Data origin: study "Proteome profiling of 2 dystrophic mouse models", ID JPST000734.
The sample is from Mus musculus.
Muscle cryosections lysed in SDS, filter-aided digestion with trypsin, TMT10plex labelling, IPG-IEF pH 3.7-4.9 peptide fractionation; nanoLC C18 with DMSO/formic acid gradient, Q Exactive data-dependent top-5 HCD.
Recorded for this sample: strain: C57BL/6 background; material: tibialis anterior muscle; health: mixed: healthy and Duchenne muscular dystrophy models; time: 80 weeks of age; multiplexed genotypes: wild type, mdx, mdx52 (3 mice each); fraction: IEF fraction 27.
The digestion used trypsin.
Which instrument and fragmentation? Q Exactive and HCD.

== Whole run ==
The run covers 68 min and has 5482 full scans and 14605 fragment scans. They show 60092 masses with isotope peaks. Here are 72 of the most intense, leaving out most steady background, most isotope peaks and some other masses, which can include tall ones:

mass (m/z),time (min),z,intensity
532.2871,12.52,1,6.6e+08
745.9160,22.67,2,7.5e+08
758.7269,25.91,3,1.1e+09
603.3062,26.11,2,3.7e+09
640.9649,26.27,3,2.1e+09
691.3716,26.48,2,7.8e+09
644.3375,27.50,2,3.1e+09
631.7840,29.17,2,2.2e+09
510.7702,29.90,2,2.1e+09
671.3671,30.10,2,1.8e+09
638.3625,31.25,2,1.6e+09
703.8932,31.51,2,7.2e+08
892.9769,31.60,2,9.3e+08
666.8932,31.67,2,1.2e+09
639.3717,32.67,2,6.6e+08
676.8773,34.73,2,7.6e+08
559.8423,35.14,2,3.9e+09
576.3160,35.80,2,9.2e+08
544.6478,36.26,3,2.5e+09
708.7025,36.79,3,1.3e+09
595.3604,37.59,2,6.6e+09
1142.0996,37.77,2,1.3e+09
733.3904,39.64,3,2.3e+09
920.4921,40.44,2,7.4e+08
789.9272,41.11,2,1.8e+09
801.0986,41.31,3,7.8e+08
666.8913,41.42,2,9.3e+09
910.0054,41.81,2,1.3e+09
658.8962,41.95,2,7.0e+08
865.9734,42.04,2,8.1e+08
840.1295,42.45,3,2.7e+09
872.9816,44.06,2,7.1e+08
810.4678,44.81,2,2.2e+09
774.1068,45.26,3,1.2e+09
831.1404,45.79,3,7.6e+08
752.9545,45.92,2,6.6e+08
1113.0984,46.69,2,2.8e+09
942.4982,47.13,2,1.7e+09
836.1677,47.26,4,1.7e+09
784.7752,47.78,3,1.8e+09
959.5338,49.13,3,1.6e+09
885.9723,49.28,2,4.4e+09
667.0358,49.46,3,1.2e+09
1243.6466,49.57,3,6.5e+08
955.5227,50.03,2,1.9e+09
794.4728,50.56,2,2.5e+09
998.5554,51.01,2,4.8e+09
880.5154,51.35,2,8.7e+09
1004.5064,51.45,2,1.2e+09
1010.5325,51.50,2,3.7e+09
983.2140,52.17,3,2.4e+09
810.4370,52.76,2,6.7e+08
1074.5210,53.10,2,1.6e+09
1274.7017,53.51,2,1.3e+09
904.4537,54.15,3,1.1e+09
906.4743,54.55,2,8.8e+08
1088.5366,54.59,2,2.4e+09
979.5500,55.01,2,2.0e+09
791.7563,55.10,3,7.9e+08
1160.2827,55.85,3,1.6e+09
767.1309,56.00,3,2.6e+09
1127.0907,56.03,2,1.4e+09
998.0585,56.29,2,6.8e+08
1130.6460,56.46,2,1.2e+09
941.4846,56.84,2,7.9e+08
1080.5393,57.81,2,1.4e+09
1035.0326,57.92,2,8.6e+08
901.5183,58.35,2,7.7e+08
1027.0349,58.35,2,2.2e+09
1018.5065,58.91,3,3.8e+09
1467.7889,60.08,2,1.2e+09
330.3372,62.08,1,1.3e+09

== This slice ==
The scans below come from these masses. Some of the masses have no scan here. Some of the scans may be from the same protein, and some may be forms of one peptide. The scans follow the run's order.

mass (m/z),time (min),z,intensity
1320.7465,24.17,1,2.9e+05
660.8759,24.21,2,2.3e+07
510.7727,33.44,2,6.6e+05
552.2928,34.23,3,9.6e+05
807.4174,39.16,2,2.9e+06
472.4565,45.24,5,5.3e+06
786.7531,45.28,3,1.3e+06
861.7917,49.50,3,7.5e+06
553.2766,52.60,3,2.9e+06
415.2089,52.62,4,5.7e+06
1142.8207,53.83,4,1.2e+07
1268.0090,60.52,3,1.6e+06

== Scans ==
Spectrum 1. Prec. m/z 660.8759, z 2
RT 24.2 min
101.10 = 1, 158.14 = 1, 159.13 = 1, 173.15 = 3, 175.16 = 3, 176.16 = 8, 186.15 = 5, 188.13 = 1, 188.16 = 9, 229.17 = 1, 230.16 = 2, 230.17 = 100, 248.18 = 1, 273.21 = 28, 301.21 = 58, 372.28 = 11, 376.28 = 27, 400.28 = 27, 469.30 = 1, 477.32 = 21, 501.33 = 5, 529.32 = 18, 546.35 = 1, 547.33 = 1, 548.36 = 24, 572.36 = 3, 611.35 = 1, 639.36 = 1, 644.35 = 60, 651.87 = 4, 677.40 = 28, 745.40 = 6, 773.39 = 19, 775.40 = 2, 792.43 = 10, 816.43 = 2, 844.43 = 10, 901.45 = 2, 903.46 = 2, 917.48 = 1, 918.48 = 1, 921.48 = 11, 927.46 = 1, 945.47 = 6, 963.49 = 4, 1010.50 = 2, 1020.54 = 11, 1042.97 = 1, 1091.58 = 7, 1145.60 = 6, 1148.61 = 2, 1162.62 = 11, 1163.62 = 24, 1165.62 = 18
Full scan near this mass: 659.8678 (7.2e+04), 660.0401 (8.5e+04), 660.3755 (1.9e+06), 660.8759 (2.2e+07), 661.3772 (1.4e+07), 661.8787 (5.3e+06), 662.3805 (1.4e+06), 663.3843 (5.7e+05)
Peaks accounted for: 376.28 [y1], 477.32 [y2], 548.36 [y3], 677.40 [y4], 792.43 [y5], 921.48 [y6], 1020.54 [y7], 301.21 [b1], 400.28 [b2], 529.32 [b3], 644.35 [b4], 773.39 [b5], 844.43 [b6], 945.47 [b7], 775.40 [y5-NH3], 903.46 [y6-H2O], 927.46 [b7-H2O], 273.21 [a1], 372.28 [a2], 501.33 [a3], 745.40 [a5], 816.43 [a6], 917.48 [a7], 651.87 [parent-H2O++], 230.17 [tag ion]
Assignment: (+229.16)-AVEDEATK(+229.16)
ID confidence: 0.99
Protein: Talin-1 (Tln1, P26039)

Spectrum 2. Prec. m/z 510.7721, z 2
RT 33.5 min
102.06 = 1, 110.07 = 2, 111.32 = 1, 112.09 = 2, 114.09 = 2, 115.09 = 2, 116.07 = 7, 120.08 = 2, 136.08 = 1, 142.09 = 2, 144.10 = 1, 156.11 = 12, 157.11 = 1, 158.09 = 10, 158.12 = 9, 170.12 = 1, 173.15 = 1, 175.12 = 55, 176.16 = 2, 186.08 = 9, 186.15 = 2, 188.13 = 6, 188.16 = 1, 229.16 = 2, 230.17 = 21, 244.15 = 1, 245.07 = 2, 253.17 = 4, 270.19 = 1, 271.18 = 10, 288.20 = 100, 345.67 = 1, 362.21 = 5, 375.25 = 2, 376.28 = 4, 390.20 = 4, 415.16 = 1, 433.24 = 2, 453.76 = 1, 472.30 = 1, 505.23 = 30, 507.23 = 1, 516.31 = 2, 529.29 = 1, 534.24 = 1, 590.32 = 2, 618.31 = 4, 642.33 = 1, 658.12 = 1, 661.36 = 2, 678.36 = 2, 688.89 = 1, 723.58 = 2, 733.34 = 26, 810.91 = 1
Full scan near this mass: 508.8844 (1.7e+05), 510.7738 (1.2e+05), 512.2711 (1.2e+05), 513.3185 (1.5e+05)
Peaks accounted for: -
Assignment: unassigned

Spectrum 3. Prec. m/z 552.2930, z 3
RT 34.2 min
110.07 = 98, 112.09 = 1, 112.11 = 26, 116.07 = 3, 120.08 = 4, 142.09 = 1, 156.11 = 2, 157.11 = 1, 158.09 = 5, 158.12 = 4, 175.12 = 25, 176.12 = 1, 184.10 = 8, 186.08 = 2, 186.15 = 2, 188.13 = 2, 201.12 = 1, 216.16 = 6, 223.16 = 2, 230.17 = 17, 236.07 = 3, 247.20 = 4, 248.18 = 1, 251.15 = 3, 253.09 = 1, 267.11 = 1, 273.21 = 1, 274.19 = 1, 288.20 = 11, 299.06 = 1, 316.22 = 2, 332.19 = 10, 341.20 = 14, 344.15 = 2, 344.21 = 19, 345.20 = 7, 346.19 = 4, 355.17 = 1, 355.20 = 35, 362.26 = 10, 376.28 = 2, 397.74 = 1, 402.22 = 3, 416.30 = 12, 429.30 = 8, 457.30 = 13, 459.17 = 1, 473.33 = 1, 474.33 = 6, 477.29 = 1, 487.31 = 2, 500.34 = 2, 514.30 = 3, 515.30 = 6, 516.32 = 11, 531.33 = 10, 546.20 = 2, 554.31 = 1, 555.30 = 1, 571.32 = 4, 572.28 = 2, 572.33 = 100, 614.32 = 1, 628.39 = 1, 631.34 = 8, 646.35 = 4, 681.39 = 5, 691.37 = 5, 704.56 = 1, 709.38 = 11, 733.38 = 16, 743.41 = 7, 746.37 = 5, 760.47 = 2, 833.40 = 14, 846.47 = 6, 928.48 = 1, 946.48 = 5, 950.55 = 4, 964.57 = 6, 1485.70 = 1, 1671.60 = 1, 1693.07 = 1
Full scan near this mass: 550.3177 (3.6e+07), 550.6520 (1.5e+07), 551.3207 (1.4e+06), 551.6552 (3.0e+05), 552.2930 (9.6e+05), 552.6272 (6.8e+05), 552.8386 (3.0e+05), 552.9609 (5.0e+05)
Peaks accounted for: 175.12 [y1], 288.20 [y2], 516.32 [y3], 631.34 [y4], 746.37 [y5], 833.40 [y6], 946.48 [y7], 344.21 [b1], 457.30 [b2], 572.33 [b3], 709.38 [b4], 355.20 [b4++], 157.11 [y1-H2O], 158.09 [y1-NH3], 614.32 [y4-NH3], 928.48 [y7-H2O], 554.31 [b3-H2O], 555.30 [b3-NH3], 691.37 [b4-H2O], 346.19 [b4-H2O++], 316.22 [a1], 429.30 [a2], 681.39 [a4], 201.12 [int LS], 223.16 [int HL-CO], 251.15 [int HL], 253.09 [int DH], 344.15 [int DK(+100.02)], 459.17 [int DDK(+100.02)], 546.20 [int SDDK(+100.02)], 110.07 [imm H], 112.09 [imm R-NH3], 230.17 [tag ion]
Assignment: (+229.16)-NIDHLSDDK(+100.02)LR
ID confidence: 0.90
Protein: Troponin T, fast skeletal muscle (Tnnt3, Q9QZ47)

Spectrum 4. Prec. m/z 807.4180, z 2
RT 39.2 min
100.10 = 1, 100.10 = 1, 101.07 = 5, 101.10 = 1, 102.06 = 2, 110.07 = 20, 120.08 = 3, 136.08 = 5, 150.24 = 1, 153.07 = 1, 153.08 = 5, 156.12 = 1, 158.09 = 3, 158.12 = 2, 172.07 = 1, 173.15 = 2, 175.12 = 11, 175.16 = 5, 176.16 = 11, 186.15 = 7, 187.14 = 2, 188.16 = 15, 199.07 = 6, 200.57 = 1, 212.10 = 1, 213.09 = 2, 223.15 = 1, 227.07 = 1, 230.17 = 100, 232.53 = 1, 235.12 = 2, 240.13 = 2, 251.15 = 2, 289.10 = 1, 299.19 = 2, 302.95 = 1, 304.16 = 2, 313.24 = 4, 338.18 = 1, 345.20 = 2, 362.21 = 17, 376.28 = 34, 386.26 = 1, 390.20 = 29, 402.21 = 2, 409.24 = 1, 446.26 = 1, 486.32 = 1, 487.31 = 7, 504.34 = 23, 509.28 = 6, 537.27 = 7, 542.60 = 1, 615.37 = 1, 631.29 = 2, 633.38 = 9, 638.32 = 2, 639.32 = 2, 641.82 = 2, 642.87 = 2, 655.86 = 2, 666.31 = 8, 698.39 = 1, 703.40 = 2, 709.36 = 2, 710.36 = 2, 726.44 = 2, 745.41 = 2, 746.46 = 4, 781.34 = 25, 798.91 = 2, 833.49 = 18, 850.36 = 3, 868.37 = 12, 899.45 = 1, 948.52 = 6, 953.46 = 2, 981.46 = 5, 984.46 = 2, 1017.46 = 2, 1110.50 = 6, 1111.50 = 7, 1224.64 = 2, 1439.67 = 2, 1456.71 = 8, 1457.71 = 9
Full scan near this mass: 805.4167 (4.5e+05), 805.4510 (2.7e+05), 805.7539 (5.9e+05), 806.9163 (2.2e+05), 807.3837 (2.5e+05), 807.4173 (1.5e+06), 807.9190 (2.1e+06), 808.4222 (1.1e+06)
Peaks accounted for: 376.28 [y1], 504.34 [y2], 633.38 [y3], 746.46 [y4], 833.49 [y5], 948.52 [y6], 1224.64 [y8], 390.20 [b1], 537.27 [b2], 666.31 [b3], 781.34 [b4], 868.37 [b5], 981.46 [b6], 1110.50 [b7], 486.32 [y2-H2O], 487.31 [y2-NH3], 615.37 [y3-H2O], 850.36 [b5-H2O], 362.21 [a1], 509.28 [a2], 638.32 [a3], 953.46 [a6], 798.91 [parent-NH3++], 101.07 [imm Q], 102.06 [imm E], 120.08 [imm F], 230.17 [tag ion], 1111.50 [b7 isotope]
Assignment: (+229.16)-C(+57.02)FEDSLEQK(+229.16)
ID confidence: 0.99
Protein: Reticulon-4 (Rtn4, Q99P72)

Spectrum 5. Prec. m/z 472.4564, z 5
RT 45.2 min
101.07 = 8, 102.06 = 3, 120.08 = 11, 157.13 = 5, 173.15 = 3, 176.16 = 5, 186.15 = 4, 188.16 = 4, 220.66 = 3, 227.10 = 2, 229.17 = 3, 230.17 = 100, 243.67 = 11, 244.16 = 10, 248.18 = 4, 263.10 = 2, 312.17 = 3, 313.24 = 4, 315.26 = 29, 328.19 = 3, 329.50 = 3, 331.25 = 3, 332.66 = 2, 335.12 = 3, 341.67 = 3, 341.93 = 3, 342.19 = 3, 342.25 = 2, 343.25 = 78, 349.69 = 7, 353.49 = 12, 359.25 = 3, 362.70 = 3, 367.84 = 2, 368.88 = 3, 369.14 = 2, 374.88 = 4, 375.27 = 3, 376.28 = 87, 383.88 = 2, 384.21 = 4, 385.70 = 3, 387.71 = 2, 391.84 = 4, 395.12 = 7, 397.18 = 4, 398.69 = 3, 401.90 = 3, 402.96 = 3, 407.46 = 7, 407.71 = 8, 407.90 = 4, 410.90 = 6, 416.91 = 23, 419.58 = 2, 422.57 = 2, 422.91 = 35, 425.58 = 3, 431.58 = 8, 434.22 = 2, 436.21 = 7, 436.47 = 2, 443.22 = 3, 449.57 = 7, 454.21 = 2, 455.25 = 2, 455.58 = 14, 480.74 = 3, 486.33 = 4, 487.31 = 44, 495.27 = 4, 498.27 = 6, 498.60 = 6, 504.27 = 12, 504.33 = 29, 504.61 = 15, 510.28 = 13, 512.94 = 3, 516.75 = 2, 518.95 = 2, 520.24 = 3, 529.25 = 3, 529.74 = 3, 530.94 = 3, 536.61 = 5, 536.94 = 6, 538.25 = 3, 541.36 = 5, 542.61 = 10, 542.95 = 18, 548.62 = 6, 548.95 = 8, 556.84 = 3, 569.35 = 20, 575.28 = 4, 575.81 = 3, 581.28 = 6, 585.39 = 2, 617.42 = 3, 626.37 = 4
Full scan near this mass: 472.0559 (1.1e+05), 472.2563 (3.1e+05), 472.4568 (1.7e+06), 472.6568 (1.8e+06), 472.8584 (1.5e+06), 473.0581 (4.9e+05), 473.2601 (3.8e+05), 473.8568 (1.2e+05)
Peaks accounted for: 376.28 [y1], 504.33 [y2], 617.42 [y3], 385.70 [y4++], 516.75 [y6++], 343.25 [b1], 569.35 [b3], 626.37 [b4], 556.84 [b6++], 359.25 [y1-NH3], 486.33 [y2-H2O], 487.31 [y2-NH3], 244.16 [y2-NH3++], 315.26 [a1], 541.36 [a3], 101.07 [imm Q], 102.06 [imm E], 120.08 [imm F], 230.17 [tag ion]
Assignment: (+229.16)-IPEGEK(+229.16)VDFDDIQK(+229.16) plus a calcium ion in place of two protons (+37.947 Da), site not determined
ID confidence: 0.90
Protein: Troponin T, fast skeletal muscle (Tnnt3, Q9QZ47)

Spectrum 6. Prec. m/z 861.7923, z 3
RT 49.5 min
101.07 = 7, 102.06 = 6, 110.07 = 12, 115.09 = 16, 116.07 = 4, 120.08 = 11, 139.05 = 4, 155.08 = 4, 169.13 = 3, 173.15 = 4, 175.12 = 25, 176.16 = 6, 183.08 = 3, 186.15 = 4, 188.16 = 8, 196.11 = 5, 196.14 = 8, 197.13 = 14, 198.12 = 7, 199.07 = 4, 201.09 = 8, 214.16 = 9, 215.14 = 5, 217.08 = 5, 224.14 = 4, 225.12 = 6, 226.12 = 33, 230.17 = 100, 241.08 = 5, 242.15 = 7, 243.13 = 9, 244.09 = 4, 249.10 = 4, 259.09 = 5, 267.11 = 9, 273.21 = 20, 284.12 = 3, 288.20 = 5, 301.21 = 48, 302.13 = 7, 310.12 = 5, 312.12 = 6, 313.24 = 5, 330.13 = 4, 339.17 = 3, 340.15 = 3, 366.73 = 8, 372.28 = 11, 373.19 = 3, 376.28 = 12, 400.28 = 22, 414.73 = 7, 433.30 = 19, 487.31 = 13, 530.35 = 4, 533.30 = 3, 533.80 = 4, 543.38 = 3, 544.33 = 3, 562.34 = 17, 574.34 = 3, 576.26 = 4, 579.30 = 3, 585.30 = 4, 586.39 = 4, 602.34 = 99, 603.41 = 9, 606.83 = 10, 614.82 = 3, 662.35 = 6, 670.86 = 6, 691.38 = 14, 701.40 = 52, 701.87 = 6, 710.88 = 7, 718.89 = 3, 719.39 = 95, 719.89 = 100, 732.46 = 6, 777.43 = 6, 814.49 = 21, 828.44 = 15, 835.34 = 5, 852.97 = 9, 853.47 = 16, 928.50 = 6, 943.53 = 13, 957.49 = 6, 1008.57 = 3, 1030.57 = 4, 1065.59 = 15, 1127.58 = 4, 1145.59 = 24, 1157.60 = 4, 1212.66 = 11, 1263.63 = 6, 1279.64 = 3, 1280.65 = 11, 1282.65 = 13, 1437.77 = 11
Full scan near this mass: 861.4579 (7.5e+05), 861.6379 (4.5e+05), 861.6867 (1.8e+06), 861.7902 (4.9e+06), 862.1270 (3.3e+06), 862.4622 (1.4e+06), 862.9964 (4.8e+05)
Peaks accounted for: 175.12 [y1], 603.41 [y3], 732.46 [y4], 366.73 [y4++], 1008.57 [y6], 1065.59 [y7], 533.30 [y7++], 1212.66 [y8], 606.83 [y8++], 670.86 [y9++], 1437.77 [y10], 719.39 [y10++], 301.21 [b1], 400.28 [b2], 487.31 [b3], 602.34 [b4], 701.40 [b5], 814.49 [b6], 943.53 [b7], 1030.57 [b8], 1145.59 [b9], 586.39 [y3-NH3], 662.35 [y9-NH3++], 710.88 [y10-NH3++], 1127.58 [b9-H2O], 273.21 [a1], 372.28 [a2], 574.34 [a4], 183.08 [int EA-H2O], 198.12 [int PQ-CO], 199.07 [int ES-H2O], 201.09 [int EA], 215.14 [int LE-CO], 217.08 [int ES], 225.12 [int LE-H2O], 226.12 [int PQ], 241.08 [int EE-H2O], 243.13 [int LE], 259.09 [int EE], 284.12 [int VSD-H2O], 302.13 [int VSD], 312.12 [int EEA-H2O], 330.13 [int EEA], 373.19 [int PQF], 101.07 [imm Q], 102.06 [imm E], 120.08 [imm F], 230.17 [tag ion], 533.80 [y7++ isotope], 719.89 [y10++ isotope]
Assignment: (+229.16)-AVSDVLESDPQFGFEEAK(+229.16)R at M+1
ID confidence: 0.99
Protein: 4'-phosphopantetheine phosphatase (Pank4, Q80YV4)

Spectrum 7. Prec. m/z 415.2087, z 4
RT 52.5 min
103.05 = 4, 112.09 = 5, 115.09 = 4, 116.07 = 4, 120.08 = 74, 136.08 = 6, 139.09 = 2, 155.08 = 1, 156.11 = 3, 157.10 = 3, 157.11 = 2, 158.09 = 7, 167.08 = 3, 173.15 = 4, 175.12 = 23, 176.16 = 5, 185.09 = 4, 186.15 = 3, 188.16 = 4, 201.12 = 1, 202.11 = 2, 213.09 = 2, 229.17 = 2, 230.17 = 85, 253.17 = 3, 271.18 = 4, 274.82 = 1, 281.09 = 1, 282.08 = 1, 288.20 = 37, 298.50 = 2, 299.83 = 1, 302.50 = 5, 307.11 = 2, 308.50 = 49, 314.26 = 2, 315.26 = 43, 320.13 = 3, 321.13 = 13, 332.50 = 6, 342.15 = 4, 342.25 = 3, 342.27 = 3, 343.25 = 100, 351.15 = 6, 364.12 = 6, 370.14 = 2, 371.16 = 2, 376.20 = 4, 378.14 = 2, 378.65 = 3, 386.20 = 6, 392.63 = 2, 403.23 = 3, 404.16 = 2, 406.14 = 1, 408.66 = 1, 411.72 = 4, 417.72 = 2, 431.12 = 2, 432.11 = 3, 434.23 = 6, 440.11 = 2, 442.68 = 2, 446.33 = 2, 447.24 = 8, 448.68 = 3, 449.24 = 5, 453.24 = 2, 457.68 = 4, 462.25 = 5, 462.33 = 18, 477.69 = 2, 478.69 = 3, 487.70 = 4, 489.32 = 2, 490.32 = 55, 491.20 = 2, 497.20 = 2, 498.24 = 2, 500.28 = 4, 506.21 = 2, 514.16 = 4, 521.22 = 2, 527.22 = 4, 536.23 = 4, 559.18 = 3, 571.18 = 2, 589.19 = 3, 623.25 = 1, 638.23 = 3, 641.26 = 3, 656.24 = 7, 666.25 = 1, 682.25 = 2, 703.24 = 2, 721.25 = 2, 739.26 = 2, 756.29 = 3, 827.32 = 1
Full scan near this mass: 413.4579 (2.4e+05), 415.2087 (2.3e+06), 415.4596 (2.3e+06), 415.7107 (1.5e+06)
Peaks accounted for: 175.12 [y1], 288.20 [y2], 403.23 [y3], 500.28 [y4], 408.66 [y6++], 487.70 [y8++], 536.23 [y9++], 343.25 [b1], 490.32 [b2], 157.11 [y1-H2O], 158.09 [y1-NH3], 271.18 [y2-NH3], 386.20 [y3-NH3], 478.69 [y8-H2O++], 527.22 [y9-H2O++], 315.26 [a1], 462.33 [a2], 157.10 [int PS-CO], 167.08 [int PS-H2O], 185.09 [int PS], 213.09 [int PD], 112.09 [imm R-NH3], 120.08 [imm F], 136.08 [imm Y], 230.17 [tag ion]
Assignment: (+229.16)-LFPPSADYPDLR and a calcium ion in place of two protons (+37.947 Da), position not fixed by the fragments
ID confidence: 0.90
Protein: Creatine kinase S-type, mitochondrial (Ckmt2, Q6P8J7)

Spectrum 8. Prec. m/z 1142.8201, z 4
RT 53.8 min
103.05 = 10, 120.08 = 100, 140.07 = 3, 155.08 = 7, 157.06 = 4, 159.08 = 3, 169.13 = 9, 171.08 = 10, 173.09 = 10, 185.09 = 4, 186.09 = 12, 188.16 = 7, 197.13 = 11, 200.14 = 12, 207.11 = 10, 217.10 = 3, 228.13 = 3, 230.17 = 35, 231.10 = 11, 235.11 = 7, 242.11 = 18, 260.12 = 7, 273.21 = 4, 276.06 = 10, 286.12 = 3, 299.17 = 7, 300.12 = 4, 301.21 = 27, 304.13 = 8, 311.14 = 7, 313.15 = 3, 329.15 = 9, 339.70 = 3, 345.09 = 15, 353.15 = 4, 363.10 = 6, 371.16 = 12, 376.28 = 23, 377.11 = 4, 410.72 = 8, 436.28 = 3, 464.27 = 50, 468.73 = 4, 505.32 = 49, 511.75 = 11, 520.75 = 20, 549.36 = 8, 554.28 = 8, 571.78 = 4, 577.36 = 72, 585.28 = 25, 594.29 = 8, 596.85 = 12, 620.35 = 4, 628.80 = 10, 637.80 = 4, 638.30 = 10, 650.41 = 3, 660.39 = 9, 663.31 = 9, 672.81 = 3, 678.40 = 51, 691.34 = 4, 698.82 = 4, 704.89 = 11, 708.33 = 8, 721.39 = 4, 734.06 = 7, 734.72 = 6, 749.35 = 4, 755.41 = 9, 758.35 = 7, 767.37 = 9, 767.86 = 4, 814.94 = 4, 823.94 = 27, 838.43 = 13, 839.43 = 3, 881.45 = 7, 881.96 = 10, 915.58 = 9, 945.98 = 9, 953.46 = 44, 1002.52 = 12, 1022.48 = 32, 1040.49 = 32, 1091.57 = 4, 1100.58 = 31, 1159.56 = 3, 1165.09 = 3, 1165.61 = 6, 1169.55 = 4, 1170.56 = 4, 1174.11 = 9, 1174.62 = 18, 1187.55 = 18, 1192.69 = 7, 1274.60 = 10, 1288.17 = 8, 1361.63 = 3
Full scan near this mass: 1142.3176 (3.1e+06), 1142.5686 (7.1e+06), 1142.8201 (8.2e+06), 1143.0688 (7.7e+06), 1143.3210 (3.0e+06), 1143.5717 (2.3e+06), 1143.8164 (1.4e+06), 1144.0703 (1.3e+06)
Peaks accounted for: 376.28 [y1], 505.32 [y2], 620.35 [y3], 721.39 [y4], 1192.69 [y6], 596.85 [y6++], 704.89 [y8++], 755.41 [y9++], 823.94 [y10++], 881.45 [y11++], 945.98 [y12++], 1002.52 [y13++], 1100.58 [y15++], 734.06 [y15+++], 1174.11 [y16++], 301.21 [b1], 464.27 [b2], 577.36 [b3], 678.40 [b4], 838.43 [b5], 953.46 [b6], 1040.49 [b7], 1187.55 [b8], 1274.60 [b9], 1361.63 [b10], 814.94 [y10-H2O++], 1091.57 [y15-H2O++], 1165.61 [y16-NH3++], 660.39 [b4-H2O], 1022.48 [b7-H2O], 1169.55 [b8-H2O], 273.21 [a1], 436.28 [a2], 549.36 [a3], 650.41 [a4], 1159.56 [a8], 155.08 [int AT-H2O], 159.08 [int SA], 169.13 [int PV-CO], 173.09 [int AT], 186.09 [int AN], 197.13 [int PV], 200.14 [int NI-CO], 207.11 [int SF-CO], 217.10 [int SF-H2O], 228.13 [int NI], 231.10 [int TE], 235.11 [int SF], 242.11 [int SAT-H2O], 260.12 [int SAT], 276.06 [int C(+57.02)D], 299.17 [int ANI], 345.09 [int C(+57.02)DS-H2O], 363.10 [int C(+57.02)DS], 377.11 [int TC(+57.02)D], 554.28 [int PVLED], 691.34 [int PVLEDH], 120.08 [imm F], 230.17 [tag ion], 881.96 [y11++ isotope], 1170.56 [b8-H2O isotope], 1174.62 [y16++ isotope]
Assignment: (+229.16)-AYITC(+57.02)DSFSSATESTAANIFPVLEDHTSENK(+229.16)TDEK(+229.16) at M+2
ID confidence: 0.90
Alternative assignments: (+229.16)-AYITC(+57.02)DSFSSATESTAAN(+0.98)IFPVLEDHTSENK(+229.16)TDEK(+229.16) at M+1 (0.10)
The 1 Da shift has two readings: isotope or deamidation.
Protein: Reticulon-4 (Rtn4, Q99P72)

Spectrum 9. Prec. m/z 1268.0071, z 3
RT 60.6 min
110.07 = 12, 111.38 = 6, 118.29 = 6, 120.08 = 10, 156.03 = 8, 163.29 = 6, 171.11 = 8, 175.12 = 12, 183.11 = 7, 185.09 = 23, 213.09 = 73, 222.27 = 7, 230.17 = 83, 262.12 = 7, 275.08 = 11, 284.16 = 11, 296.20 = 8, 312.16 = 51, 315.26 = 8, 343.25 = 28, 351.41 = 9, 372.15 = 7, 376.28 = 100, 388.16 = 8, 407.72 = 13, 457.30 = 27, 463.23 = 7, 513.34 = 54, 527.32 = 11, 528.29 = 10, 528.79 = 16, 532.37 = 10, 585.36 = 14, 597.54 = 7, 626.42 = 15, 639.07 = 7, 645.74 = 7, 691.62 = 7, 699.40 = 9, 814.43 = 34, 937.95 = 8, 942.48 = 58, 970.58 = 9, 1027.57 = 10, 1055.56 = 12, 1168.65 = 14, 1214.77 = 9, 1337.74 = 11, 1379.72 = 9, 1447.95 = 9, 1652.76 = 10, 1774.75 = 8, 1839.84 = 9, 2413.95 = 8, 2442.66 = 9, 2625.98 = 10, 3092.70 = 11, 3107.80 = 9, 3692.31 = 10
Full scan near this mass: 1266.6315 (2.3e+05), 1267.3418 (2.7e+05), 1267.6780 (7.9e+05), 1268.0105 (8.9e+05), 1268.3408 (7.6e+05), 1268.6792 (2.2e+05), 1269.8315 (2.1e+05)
Peaks accounted for: 376.28 [y1], 513.34 [y2], 626.42 [y3], 527.32 [y7++], 343.25 [b1], 457.30 [b2], 585.36 [b3], 699.40 [b4], 814.43 [b5], 942.48 [b6], 1055.56 [b7], 1168.65 [b8], 1337.74 [b10-NH3], 315.26 [a1], 1027.57 [a7], 171.11 [int GL], 185.09 [int PD-CO], 213.09 [int PD], 275.08 [int NC(+57.02)], 284.16 [int SVP], 312.16 [int VPD], 388.16 [int INC(+57.02)], 110.07 [imm H], 230.17 [tag ion]
Assignment: (+229.16)-LNQNDQLLSVPDVINC(+57.02)LTTTYDGLEQLHK(+229.16) at M+2
ID confidence: 0.85
Alternative assignments: anything else (0.15)
Protein: Utrophin (Utrn, E9Q6R7)

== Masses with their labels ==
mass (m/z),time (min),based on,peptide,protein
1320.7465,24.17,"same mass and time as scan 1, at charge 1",(+229.16)-AVEDEATK(+229.16),Tln1
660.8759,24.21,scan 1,(+229.16)-AVEDEATK(+229.16),Tln1
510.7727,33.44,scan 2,unknown,-
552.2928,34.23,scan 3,(+229.16)-NIDHLSDDK(+100.02)LR,Tnnt3
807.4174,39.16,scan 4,(+229.16)-C(+57.02)FEDSLEQK(+229.16),Rtn4
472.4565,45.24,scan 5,"(+229.16)-IPEGEK(+229.16)VDFDDIQK(+229.16), carrying a calcium ion in place of two protons (+37.947 Da) at an undetermined site",Tnnt3
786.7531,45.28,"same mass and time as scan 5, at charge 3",(+229.16)-IPEGEK(+229.16)VDFDDIQK(+229.16) with a calcium ion in place of two protons (+37.947 Da) (unlocalised),Tnnt3
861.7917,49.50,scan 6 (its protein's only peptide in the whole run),(+229.16)-AVSDVLESDPQFGFEEAK(+229.16)R at M+1,Pank4 (rests on one peptide)
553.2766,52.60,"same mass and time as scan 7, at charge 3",(+229.16)-LFPPSADYPDLR with a calcium ion in place of two protons (+37.947 Da) (unlocalised),Ckmt2
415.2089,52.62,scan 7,(+229.16)-LFPPSADYPDLR with a calcium ion in place of two protons (+37.947 Da); the site is not settled,Ckmt2
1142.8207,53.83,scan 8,(+229.16)-AYITC(+57.02)DSFSSATESTAANIFPVLEDHTSENK(+229.16)TDEK(+229.16) at M+2,Rtn4
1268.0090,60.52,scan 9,(+229.16)-LNQNDQLLSVPDVINC(+57.02)LTTTYDGLEQLHK(+229.16) at M+2,Utrn

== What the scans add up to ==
- Scans 3 and 5: 2 peptides of Troponin T, fast skeletal muscle (Tnnt3, Q9QZ47). These scans cover residues 62-75 and 201-211 of its 272 residues.
- Scans 4 and 8: 2 peptides of Reticulon-4 (Rtn4, Q99P72). These scans cover residues 404-412 and 440-474 of its 1162 residues.